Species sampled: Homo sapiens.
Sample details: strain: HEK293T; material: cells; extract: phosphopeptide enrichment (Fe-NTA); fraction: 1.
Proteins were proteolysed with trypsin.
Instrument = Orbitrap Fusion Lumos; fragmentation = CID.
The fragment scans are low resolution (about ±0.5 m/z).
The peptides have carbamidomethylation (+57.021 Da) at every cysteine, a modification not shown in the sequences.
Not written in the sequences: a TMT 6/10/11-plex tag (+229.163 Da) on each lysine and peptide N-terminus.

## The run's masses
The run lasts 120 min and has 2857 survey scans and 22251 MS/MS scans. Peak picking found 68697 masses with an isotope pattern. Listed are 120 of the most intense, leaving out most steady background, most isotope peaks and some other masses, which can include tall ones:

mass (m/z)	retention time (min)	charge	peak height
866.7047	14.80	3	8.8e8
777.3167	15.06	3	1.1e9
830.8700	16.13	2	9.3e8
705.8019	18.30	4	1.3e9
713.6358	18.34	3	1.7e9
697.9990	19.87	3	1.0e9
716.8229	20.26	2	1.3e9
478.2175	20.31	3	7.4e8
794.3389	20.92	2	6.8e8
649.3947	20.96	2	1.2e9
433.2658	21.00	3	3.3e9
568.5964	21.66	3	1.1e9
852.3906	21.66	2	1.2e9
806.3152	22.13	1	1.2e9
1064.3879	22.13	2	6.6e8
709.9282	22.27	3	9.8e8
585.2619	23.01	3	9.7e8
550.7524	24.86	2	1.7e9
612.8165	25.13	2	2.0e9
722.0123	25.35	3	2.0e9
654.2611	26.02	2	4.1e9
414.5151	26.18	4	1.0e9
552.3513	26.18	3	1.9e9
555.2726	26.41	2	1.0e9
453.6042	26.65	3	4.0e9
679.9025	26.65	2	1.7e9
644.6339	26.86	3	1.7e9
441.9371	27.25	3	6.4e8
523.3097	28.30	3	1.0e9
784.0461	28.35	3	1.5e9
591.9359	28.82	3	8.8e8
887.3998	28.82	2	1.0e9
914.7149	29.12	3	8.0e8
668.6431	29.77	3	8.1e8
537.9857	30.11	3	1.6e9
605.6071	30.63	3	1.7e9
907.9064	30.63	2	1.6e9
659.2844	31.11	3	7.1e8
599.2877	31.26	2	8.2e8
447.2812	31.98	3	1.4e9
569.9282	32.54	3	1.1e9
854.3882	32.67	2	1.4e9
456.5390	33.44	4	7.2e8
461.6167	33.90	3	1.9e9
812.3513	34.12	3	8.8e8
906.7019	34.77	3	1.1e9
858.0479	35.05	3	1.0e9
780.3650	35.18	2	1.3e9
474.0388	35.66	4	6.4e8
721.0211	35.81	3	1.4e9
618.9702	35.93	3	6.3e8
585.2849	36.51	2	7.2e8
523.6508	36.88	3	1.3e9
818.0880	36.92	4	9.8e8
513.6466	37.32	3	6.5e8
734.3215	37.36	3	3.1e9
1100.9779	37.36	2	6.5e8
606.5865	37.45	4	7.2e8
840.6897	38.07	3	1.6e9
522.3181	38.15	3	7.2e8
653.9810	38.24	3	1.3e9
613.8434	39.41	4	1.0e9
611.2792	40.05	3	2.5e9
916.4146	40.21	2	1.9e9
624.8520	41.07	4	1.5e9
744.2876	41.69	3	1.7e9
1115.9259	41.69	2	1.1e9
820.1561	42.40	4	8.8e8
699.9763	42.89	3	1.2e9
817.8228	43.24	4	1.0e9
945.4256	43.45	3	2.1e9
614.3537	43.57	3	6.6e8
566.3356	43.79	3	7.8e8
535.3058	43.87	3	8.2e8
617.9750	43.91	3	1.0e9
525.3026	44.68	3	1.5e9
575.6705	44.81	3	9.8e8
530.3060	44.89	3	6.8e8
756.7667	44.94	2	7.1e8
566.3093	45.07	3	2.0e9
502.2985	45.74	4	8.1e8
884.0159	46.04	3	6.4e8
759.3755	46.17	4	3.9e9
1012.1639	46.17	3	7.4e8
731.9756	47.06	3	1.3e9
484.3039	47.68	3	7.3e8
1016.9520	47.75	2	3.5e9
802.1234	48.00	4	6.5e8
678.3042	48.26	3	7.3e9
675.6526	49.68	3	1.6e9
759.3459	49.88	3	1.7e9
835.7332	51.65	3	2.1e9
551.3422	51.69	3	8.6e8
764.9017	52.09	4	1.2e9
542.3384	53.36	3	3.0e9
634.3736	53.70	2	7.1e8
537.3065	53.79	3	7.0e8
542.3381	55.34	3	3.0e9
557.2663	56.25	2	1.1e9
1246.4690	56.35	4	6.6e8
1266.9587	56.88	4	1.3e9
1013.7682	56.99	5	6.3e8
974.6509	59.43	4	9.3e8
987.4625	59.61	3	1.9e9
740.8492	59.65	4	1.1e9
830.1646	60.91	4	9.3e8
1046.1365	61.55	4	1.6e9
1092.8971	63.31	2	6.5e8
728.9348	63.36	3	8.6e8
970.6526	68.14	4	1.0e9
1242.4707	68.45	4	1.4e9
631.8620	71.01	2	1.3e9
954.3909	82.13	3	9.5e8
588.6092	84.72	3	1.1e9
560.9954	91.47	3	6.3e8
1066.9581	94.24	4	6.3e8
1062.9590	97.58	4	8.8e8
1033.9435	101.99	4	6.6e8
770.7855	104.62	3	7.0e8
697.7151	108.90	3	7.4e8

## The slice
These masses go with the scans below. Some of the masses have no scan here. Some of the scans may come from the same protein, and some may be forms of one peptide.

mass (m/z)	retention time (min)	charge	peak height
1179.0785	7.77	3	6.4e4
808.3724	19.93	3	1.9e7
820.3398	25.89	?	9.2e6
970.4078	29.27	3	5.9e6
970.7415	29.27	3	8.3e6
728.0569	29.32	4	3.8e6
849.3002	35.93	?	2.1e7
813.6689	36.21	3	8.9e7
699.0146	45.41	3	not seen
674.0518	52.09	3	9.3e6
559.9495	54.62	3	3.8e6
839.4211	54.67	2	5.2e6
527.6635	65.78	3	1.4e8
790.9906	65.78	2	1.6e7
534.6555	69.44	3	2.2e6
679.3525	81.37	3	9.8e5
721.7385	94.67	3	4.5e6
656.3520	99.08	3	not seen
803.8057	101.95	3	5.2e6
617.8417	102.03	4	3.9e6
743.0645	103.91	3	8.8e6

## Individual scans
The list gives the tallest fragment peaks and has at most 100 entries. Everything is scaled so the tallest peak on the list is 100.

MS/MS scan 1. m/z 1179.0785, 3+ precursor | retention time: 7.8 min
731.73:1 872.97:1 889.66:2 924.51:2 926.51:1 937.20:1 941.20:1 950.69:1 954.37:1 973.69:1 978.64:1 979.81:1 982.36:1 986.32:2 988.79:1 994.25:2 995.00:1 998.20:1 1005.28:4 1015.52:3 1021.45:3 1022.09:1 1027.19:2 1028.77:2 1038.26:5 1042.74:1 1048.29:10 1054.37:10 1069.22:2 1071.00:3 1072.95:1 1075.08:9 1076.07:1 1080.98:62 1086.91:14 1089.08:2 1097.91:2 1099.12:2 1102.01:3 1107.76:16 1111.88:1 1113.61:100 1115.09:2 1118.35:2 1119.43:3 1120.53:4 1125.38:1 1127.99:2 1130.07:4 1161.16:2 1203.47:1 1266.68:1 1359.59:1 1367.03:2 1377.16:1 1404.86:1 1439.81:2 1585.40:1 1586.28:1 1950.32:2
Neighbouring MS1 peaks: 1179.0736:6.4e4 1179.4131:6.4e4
Peak labels: y15²⁺ = 1038.26; b18-H3PO4²⁺ = 1071.00
Likeliest peptide: ACGS(ph)GGRCAAFGVCCNDES(ph)CVT(ph)EPECR
Conf.: very low

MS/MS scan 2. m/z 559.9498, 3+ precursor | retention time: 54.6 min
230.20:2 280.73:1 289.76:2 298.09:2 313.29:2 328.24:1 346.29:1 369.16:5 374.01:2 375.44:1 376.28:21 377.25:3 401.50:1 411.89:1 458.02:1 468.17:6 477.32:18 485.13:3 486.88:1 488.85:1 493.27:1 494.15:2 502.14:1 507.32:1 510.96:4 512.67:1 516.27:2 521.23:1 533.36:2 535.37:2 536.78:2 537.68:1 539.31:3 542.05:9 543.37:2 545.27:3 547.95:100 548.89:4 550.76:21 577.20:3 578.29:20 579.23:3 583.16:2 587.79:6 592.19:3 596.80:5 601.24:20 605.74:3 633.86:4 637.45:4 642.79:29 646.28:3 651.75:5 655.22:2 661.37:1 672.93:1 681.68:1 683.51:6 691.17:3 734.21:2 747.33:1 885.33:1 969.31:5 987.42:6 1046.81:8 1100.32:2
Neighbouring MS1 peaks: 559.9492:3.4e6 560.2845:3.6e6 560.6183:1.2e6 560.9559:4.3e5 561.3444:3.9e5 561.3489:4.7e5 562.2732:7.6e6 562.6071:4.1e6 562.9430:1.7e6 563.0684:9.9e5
Peak labels: y3²⁺ = 289.76; y1 = 376.28; y2 = 477.32; y7²⁺ = 510.96; b7-H2O²⁺ = 542.05; y8-H3PO4²⁺ = 545.27; b7²⁺ = 550.76; y3 = 578.29; y3 M+1 = 579.23; b8²⁺ = 601.24; b7 = 1100.32
Likeliest peptide: M(ox)NS(ph)QNLSTTK
Conf.: fairly high

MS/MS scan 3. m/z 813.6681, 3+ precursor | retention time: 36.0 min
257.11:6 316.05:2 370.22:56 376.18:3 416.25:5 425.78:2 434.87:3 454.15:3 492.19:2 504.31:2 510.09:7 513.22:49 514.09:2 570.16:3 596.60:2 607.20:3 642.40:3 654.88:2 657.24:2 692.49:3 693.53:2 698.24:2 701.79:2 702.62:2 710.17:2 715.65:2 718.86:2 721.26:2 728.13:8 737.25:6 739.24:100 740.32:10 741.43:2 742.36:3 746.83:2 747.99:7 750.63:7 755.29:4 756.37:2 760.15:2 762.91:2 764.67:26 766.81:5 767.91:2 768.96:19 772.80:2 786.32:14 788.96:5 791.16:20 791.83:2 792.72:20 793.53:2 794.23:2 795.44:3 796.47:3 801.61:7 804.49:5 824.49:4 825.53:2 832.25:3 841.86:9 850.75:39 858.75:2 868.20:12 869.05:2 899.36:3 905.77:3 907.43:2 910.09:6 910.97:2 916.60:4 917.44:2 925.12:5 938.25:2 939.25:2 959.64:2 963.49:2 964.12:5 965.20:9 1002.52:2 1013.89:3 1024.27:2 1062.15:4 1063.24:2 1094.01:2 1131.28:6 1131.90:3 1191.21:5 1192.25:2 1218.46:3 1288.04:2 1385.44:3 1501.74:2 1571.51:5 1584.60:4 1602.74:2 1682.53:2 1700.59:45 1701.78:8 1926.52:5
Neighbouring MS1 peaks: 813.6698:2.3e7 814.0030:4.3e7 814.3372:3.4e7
Peak labels: no assignments
Likeliest peptide: no reliable match

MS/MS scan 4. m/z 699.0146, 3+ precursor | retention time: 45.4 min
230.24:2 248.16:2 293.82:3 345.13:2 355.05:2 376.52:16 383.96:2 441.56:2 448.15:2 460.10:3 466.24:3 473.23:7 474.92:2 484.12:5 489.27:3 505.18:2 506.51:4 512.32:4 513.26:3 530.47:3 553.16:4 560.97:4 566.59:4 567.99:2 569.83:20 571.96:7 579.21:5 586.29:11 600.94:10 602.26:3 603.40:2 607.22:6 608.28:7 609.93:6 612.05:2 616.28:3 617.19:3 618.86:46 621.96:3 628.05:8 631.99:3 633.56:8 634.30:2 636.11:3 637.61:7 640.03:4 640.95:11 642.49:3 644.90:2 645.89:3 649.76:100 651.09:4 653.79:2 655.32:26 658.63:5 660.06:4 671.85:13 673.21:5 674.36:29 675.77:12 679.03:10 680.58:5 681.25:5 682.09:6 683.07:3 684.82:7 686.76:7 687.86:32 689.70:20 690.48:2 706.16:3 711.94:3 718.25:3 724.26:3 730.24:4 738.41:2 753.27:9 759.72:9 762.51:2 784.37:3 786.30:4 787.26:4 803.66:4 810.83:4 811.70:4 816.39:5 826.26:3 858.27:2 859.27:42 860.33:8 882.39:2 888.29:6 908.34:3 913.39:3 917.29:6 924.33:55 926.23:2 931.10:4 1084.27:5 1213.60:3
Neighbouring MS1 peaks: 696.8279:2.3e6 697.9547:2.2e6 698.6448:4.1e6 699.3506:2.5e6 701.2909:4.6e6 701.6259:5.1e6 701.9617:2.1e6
Peak labels: no assignments
Likeliest peptide: no reliable match

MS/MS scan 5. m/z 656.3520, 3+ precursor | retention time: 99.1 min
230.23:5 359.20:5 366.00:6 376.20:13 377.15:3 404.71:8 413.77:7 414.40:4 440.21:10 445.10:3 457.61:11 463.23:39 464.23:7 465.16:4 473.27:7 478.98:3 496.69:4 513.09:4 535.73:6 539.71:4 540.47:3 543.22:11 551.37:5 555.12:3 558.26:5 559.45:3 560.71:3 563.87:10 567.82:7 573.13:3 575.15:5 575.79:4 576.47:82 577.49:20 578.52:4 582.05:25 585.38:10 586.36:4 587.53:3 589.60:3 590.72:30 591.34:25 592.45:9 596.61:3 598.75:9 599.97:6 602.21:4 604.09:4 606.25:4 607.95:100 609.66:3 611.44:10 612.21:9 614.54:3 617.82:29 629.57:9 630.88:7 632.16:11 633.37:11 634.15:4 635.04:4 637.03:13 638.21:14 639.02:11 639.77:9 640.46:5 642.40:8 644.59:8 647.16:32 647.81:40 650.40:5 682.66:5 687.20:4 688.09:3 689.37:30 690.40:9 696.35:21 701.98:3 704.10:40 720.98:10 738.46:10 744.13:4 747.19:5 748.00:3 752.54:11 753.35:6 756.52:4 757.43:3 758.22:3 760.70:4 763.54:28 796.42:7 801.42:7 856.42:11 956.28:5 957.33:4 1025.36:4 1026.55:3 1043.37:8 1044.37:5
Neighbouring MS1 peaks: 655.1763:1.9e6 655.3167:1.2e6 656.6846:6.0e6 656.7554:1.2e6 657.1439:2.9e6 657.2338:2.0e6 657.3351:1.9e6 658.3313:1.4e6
Peak labels: y1 = 376.20; y1 M+1 = 377.15; y6²⁺ = 457.61; y2 = 463.23; y2 M+1 = 464.23; b2 = 473.27; y3 = 576.47; y3 M+1 = 577.49; b9-H3PO4²⁺ = 590.72; y9²⁺ = 607.95; b9²⁺ = 639.77; b10-H3PO4²⁺ = 647.81; y4 = 689.37; y4 M+1 = 690.40; b10²⁺ = 696.35; b11-H3PO4²⁺ = 704.10
Likeliest peptide: ENLS(ph)PGFSHLLSK
Conf.: fairly high

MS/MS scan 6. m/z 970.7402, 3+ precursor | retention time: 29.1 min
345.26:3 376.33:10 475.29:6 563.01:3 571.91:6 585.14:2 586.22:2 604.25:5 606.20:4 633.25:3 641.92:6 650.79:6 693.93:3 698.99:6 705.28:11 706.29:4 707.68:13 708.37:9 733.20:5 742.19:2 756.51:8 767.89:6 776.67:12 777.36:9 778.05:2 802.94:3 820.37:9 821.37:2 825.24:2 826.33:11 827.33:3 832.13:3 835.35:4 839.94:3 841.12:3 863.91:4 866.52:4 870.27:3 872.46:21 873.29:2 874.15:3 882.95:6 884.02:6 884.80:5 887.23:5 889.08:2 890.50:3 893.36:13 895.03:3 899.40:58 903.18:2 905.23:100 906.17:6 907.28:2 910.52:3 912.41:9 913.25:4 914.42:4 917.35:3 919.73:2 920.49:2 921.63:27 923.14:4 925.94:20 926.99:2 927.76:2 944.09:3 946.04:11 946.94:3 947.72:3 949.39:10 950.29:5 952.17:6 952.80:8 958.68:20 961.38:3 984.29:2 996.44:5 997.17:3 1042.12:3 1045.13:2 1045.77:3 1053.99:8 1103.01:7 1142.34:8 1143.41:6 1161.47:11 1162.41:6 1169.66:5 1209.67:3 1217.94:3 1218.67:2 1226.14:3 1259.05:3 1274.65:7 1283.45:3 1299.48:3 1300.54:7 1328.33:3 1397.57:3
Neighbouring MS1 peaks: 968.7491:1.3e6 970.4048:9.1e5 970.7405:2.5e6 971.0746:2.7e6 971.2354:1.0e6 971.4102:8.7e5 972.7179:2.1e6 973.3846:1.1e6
Peak labels: y1 = 376.33; y2 = 475.29; y3 = 604.25; y4 = 705.28; y4 M+1 = 706.29; b11²⁺ = 707.68; b12-H3PO4²⁺ = 742.19; y5 = 820.37; y5 M+1 = 821.37; b5 = 826.33; b5 M+1 = 827.33; y14-H3PO4²⁺ = 899.40; y6 = 949.39; y6 M+1 = 950.29; b17-H3PO4²⁺ = 1053.99; b8 = 1142.34; y8 = 1161.47; y8 M+1 = 1162.41; b10 = 1300.54
Likeliest peptide: DQHTDSTQSANS(ph)S(ph)PDEDTEVK selected as M+1
Conf.: medium
Competing matches: DQHTDSTQS(ph)ANSS(ph)PDEDTEVK selected as M+1, very low

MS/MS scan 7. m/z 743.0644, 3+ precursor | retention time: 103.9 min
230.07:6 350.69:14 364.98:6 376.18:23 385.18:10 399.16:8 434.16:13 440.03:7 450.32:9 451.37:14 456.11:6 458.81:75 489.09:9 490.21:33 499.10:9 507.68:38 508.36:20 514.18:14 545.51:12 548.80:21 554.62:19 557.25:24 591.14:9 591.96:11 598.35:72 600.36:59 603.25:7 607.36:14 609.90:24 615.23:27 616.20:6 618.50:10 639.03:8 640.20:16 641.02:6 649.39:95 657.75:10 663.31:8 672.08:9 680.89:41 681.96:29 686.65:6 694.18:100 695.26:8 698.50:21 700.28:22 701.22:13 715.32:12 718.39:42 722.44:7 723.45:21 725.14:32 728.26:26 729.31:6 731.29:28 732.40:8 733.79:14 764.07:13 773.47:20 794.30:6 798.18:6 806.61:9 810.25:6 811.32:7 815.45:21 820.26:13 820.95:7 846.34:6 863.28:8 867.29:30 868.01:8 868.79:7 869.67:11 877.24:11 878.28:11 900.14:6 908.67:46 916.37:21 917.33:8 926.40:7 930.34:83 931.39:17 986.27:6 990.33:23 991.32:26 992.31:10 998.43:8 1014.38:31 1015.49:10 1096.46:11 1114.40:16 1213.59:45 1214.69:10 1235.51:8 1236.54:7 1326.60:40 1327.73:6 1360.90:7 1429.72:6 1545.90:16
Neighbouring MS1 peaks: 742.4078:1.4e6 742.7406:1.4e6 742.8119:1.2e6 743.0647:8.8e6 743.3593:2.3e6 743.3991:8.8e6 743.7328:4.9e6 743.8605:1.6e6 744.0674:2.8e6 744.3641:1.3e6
Peak labels: y4²⁺ = 350.69; y1 = 376.18; y5-H3PO4²⁺ = 385.18; y5²⁺ = 434.16; y6-H3PO4²⁺ = 458.81; y2 = 490.21; y6²⁺ = 507.68; y7-H3PO4²⁺ = 508.36; b8²⁺ = 514.18; b9-H2O²⁺ = 548.80; y7²⁺ = 557.25; b10-H2O²⁺ = 598.35; y9-H3PO4²⁺ or y8²⁺ = 600.36; y3 = 603.25; b10²⁺ = 607.36; b4 = 615.23; b4 M+1 = 616.20; y9-H2O²⁺ = 640.20; y9²⁺ = 649.39; y10-H3PO4²⁺ = 657.75; b11²⁺ = 680.89; y4 = 700.28; y4 M+1 = 701.22; b12-H3PO4²⁺ = 715.32; b5 = 728.26; b5 M+1 = 729.31; b13-H3PO4²⁺ or b12²⁺ = 764.07; b6 = 815.45; b14-H3PO4²⁺ = 820.26; y13²⁺ = 863.28; y5 = 867.29; y6-H3PO4 = 916.37; b15²⁺ = 926.40; b7 = 930.34; b7 M+1 = 931.39; y6 = 1014.38; y7-NH3 or b9-H2O = 1096.46; b9 = 1114.40; b10 = 1213.59; b10 M+1 = 1214.69; b12-H3PO4 = 1429.72
Likeliest peptide: NSAILSDPSVFS(ph)PLNK
Conf.: high

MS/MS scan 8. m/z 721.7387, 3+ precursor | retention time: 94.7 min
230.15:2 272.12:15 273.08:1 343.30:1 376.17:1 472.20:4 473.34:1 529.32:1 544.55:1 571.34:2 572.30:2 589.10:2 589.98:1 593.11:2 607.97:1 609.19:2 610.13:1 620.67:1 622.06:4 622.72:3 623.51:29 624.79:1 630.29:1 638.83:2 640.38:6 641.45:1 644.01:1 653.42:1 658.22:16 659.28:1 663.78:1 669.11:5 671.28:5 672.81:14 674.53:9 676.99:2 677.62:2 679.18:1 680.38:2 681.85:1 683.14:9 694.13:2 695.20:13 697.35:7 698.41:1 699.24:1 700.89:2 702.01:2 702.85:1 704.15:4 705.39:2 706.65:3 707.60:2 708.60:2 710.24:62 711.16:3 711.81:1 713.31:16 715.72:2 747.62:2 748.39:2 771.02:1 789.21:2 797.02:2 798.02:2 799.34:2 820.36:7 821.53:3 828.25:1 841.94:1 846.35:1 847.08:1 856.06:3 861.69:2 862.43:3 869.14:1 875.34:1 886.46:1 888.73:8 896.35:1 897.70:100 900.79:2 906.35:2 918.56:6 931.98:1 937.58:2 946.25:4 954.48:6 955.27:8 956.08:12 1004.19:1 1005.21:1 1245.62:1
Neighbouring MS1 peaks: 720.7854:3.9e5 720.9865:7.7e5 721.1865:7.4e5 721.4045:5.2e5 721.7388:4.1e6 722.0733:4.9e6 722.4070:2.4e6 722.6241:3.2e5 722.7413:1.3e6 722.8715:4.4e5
Peak labels: y2 = 272.12; b2 = 472.20; b2 M+1 = 473.34; b7²⁺ or y5 = 623.51; b4-H2O = 640.38; b4-H2O M+1 = 641.45; b4 = 658.22; b4 M+1 = 659.28; b9-H2O²⁺ = 713.31; y12²⁺ = 797.02; y8-H3PO4 = 820.36; b12²⁺ = 856.06; b6 = 888.73; b13-H3PO4²⁺ = 897.70; y8 = 918.56; b13-H2O²⁺ = 937.58; b14-H3PO4²⁺ = 946.25
Likeliest peptide: LEVSMVKPTPGLT(ph)PR
Conf.: low
Competing matches: LEVSMVKPT(ph)PGLTPR, low

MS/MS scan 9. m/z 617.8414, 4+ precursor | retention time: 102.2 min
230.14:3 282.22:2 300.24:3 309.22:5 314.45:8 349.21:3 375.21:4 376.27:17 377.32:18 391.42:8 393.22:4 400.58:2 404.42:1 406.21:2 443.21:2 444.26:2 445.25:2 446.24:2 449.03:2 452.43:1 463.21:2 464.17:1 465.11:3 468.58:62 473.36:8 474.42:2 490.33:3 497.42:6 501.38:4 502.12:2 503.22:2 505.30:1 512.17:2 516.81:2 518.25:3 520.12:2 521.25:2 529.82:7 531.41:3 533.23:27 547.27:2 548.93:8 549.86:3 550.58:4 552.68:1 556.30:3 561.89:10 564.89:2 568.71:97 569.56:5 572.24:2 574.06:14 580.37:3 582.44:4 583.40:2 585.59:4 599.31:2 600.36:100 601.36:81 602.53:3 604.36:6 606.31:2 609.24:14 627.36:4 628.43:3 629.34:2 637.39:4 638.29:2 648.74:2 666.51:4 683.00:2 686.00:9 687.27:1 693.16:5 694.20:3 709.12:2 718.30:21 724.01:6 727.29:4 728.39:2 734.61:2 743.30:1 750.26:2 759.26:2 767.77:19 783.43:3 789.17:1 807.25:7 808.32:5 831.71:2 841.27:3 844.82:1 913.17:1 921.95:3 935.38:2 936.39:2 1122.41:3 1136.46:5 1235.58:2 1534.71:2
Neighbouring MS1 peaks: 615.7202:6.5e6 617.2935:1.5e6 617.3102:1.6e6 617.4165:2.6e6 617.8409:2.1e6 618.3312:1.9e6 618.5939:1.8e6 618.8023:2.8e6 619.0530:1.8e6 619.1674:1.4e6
Peak labels: b3²⁺ = 300.24; y4²⁺ = 314.45; y1 = 376.27; y6²⁺ = 391.42; b2 = 443.21; y2 = 473.36; y2 M+1 = 474.42; b3 = 599.31; y4-H2O or b17-NH3³⁺ = 609.24; y4 = 627.36; y18²⁺ = 935.38
Likeliest peptide: GRRGESGPPGQPGPQGPPGPK
Conf.: medium

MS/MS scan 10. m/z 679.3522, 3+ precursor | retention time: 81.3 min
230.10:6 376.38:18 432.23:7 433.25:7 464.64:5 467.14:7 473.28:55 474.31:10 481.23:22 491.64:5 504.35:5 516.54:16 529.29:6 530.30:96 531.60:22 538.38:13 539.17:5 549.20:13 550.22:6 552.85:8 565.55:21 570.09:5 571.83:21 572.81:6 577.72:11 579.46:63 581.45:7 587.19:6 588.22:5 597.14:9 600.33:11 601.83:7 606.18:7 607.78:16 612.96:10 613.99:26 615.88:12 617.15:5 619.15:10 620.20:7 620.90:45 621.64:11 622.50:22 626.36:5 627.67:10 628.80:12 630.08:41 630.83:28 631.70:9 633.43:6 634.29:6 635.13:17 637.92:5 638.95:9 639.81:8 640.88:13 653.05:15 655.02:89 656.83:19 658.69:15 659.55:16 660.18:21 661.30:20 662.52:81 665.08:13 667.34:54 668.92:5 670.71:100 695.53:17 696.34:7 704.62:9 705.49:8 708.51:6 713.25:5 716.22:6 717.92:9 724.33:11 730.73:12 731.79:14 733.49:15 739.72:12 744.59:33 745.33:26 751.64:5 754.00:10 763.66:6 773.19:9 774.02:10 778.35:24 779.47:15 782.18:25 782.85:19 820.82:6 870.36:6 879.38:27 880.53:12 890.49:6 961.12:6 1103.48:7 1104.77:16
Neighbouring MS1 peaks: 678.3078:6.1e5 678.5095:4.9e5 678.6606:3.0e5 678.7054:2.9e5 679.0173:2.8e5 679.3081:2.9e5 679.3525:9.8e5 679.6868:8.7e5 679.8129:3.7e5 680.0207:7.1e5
Peak labels: y1 = 376.38; b6-H3PO4²⁺ = 432.23; y2 = 473.28; y2 M+1 = 474.31; y3 = 530.30; y8²⁺ = 538.38; b3-H3PO4 = 549.20; b8²⁺ = 579.46; b4-H3PO4 = 606.18; b9-H2O²⁺ = 620.90; b9²⁺ = 630.08; y10²⁺ = 667.34; y11²⁺ = 695.53; b12-H3PO4²⁺ = 733.49; b11²⁺ = 754.00; y5 = 778.35; y5 M+1 = 779.47; b13-H3PO4²⁺ or b12²⁺ = 782.18; y6 = 879.38; y6 M+1 = 880.53
Likeliest peptide: S(ph)LHGPCPVTTFGPK
Conf.: high

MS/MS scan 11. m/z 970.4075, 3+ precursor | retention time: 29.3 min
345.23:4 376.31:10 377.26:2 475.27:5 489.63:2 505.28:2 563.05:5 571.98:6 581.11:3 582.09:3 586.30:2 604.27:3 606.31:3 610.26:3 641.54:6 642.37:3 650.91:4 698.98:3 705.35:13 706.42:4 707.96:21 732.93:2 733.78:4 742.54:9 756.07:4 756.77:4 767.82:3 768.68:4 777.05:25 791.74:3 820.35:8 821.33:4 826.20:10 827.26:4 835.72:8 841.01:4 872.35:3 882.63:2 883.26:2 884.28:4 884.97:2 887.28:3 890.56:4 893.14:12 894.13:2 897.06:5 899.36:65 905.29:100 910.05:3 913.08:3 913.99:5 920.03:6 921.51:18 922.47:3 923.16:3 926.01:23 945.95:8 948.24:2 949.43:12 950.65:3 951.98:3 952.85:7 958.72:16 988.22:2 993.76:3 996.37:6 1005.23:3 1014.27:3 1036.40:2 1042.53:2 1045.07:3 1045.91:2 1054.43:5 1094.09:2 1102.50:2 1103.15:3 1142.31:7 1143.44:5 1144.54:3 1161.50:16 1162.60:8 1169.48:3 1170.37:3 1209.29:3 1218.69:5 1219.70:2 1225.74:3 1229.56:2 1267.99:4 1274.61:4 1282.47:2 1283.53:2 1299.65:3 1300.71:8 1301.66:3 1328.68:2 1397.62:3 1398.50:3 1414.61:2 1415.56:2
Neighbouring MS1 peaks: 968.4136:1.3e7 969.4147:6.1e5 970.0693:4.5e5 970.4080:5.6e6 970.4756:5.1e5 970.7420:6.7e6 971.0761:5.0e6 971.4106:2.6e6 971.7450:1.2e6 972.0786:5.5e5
Peak labels: b1 = 345.23; y1 = 376.31; y1 M+1 = 377.26; y3 = 604.27; b3 = 610.26; y4 = 705.35; y4 M+1 = 706.42; b11²⁺ = 707.96; b12-H3PO4²⁺ = 742.54; y5 = 820.35; y5 M+1 = 821.33; b5 or b13-H3PO4²⁺ = 826.20; y14-H3PO4²⁺ = 899.36; y6 = 949.43; b7 = 1014.27; y8 = 1161.50; y8 M+1 = 1162.60; b9 = 1229.56; b10 = 1300.71; b10 M+1 = 1301.66; b11 = 1414.61; b11 M+1 = 1415.56
Likeliest peptide: DQHTDSTQSANS(ph)S(ph)PDEDTEVK
Conf.: fairly high

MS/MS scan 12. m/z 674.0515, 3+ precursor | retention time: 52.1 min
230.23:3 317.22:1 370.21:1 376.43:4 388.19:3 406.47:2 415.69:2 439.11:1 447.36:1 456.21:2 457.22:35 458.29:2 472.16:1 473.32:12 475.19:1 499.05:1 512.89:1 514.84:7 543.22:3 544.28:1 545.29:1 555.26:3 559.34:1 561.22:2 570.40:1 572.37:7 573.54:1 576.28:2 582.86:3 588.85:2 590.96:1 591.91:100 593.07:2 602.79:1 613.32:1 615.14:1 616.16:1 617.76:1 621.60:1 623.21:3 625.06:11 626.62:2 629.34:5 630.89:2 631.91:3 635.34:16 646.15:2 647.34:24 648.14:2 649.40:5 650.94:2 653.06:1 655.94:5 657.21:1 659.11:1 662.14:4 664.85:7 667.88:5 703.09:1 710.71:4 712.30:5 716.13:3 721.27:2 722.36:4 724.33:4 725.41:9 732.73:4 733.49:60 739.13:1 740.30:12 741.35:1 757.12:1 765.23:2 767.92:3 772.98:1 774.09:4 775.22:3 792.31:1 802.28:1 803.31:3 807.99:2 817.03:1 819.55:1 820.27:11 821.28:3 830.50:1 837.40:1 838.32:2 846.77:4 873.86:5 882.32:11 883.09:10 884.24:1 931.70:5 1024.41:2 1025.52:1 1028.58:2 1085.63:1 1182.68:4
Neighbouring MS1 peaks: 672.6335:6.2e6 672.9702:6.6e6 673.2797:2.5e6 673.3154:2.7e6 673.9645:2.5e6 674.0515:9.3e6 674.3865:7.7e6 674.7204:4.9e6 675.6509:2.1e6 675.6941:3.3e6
Peak labels: y1 = 376.43; b2 = 388.19; b3-H3PO4 or y9³⁺ = 457.22; y2 = 473.32; b3 = 555.26; y7²⁺ = 591.91; b4-NH3 = 635.34; b11-H3PO4²⁺ = 725.41; y10²⁺ = 733.49; b6-H3PO4 = 740.30; b6-H3PO4 M+1 = 741.35; y11-H3PO4²⁺ = 767.92; b12-H3PO4²⁺ = 774.09; b6-H2O = 820.27; b6-H2O M+1 = 821.28; b6 = 838.32; y4 = 931.70; y7 = 1182.68
Likeliest peptide: SAS(ph)PSVPGPTKPK
Conf.: high

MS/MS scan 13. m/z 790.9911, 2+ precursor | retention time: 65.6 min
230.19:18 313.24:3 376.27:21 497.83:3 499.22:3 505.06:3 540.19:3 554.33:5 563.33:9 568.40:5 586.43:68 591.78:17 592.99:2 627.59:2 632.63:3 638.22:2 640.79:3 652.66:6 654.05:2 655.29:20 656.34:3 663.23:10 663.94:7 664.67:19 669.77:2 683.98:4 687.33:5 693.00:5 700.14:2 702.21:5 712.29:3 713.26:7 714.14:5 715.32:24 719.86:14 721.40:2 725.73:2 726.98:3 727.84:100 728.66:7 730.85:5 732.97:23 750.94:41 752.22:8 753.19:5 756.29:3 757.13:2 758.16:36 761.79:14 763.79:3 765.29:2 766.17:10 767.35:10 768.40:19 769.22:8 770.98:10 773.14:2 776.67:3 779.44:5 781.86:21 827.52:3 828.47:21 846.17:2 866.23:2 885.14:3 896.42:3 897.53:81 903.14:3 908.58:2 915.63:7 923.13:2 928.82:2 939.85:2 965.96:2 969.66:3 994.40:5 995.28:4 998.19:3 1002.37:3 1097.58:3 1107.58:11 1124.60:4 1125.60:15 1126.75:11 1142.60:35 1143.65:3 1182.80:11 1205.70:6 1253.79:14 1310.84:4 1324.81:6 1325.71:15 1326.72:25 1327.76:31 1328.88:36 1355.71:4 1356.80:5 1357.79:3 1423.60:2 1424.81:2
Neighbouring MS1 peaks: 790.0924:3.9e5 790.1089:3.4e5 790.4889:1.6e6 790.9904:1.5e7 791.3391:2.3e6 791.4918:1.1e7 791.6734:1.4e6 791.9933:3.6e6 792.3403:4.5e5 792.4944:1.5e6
Peak labels: y1 = 376.27; y6-H3PO4²⁺ = 563.33; y3-H2O = 568.40; y3 = 586.43; y7-H3PO4²⁺ = 591.78; y4-H3PO4 = 655.29; y4-H3PO4 M+1 = 656.34; a3 = 687.33; b3 = 715.32; y5-H3PO4 = 768.40; y5-H3PO4 M+1 = 769.22; prec-H2O²⁺ = 781.86; b4 = 828.47; b5-H3PO4 = 897.53; b7-H3PO4 = 1107.58; y6-H3PO4 = 1125.60; y6-H3PO4 M+1 = 1126.75; y7-H3PO4 = 1182.80
Likeliest peptide: AGKLS(ph)PLK
Conf.: high

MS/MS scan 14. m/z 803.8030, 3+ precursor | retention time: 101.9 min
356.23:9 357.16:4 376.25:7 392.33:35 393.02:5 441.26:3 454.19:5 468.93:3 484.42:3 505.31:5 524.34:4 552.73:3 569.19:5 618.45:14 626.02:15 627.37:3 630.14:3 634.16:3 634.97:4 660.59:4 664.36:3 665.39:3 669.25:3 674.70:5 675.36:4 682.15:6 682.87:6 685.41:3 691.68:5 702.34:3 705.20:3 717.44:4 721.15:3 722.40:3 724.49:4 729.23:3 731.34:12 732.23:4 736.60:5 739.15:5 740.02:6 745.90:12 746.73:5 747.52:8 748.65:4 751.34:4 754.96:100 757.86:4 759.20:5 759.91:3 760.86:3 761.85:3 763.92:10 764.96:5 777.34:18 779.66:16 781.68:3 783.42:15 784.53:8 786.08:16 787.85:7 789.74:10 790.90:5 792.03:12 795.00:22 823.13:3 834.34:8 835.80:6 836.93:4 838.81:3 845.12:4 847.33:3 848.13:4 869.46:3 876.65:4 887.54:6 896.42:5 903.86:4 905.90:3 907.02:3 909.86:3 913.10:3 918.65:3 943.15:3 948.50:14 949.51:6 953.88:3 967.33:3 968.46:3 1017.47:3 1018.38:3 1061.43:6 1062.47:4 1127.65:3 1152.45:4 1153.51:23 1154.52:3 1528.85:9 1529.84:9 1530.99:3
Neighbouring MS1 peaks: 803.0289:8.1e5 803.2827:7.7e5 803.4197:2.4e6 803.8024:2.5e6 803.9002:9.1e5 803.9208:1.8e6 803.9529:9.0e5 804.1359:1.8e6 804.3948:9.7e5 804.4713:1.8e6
Peak labels: y1 = 376.25; b3-H3PO4²⁺ = 392.33; b5-H3PO4²⁺ = 484.42; y2 = 505.31; y3 or b7²⁺ = 618.45; b8-H3PO4²⁺ = 626.02; b9²⁺ = 731.34; y4 = 747.52; y4 M+1 = 748.65; b10-H2O²⁺ = 779.66; b11-H3PO4²⁺ or b3-H3PO4 = 783.42; y6 = 948.50; y6 M+1 = 949.51; b14-H3PO4²⁺ = 968.46; y12 = 1528.85; y12 M+1 = 1529.84
Likeliest peptide: IKT(ph)PSGLLINSELEK
Conf.: high

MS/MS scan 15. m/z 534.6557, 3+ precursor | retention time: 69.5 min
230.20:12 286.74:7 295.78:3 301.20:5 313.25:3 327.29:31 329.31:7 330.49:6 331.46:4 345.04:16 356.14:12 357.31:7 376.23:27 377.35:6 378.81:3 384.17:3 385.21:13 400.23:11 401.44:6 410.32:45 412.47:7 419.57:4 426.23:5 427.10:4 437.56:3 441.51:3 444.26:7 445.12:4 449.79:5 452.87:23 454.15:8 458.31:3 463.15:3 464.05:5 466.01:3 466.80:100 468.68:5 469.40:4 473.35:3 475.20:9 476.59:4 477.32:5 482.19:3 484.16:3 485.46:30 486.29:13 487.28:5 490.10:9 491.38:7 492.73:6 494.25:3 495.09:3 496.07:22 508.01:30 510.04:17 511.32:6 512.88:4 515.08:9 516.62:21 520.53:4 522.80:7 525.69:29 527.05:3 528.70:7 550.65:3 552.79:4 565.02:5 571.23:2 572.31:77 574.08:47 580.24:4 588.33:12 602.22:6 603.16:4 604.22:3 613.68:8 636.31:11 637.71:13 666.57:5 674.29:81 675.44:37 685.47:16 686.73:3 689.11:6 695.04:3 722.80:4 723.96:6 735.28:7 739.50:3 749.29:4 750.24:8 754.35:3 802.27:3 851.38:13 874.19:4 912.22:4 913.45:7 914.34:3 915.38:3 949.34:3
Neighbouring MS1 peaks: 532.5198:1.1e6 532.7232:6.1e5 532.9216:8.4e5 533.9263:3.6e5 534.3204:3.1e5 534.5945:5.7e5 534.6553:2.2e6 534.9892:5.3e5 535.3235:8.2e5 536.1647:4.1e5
Peak labels: b4²⁺ = 327.29; b1 = 329.31; y1 = 376.23; y1 M+1 = 377.35; b2 = 400.23; b6-H3PO4²⁺ = 410.32; b7-H3PO4²⁺ = 466.80; y2 or y6²⁺ = 475.20; y3 = 572.31; y9-H3PO4²⁺ = 588.33; b9²⁺ = 613.68; b4-NH3 = 636.31; y9²⁺ = 637.71; y4 = 685.47
Likeliest peptide: VAPRPS(ph)IPVK
Conf.: high

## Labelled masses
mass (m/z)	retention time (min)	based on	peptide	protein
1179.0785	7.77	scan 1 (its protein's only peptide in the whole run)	ACGS(ph)GGRCAAFGVCCNDES(ph)CVT(ph)EPECR (only a guess)	AVP, if the peptide is right (rests on one peptide)
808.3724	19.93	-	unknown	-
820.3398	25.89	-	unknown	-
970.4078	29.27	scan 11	DQHTDSTQSANS(ph)S(ph)PDEDTEVK	KMT2A
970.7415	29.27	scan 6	DQHTDSTQSANS(ph)S(ph)PDEDTEVK selected as M+1 (site uncertain)	KMT2A
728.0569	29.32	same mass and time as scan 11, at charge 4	DQHTDSTQSANS(ph)S(ph)PDEDTEVK	KMT2A
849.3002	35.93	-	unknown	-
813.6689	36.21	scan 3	unknown	-
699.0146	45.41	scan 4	unknown	-
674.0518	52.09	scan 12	SAS(ph)PSVPGPTKPK	KMT2A
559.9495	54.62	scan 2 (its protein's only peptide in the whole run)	M(ox)NS(ph)QNLSTTK	WDR89 (rests on one peptide)
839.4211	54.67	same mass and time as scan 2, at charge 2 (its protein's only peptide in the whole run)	M(ox)NS(ph)QNLSTTK	WDR89 (rests on one peptide)
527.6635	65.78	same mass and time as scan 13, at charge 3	AGKLS(ph)PLK	KMT2A (or a close relative)
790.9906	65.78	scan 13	AGKLS(ph)PLK	KMT2A (or a close relative)
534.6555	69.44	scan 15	VAPRPS(ph)IPVK	KMT2A
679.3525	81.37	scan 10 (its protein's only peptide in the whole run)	S(ph)LHGPCPVTTFGPK	NADK (rests on one peptide)
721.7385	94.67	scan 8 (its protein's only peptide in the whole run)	LEVSMVKPTPGLT(ph)PR (site uncertain)	CDCA8 (rests on one peptide)
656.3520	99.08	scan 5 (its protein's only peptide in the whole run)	ENLS(ph)PGFSHLLSK	MPHOSPH9 (rests on one peptide)
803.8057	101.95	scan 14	IKT(ph)PSGLLINSELEK	KMT2A
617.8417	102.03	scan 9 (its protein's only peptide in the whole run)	GRRGESGPPGQPGPQGPPGPK (uncertain)	COL25A1, if the peptide is right (rests on one peptide)
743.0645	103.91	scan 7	NSAILSDPSVFS(ph)PLNK	KMT2A

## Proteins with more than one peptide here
- Scans 6, 7, 11, 12, 13, 14 and 15: 6 peptides of Histone-lysine N-methyltransferase 2A (KMT2A, Q03164). These scans cover residues 186-201, 275-282, 312-326, 1347-1356, 2380-2400 and 3525-3537 of its 3969 residues. 1 of the peptides could also come from a close relative.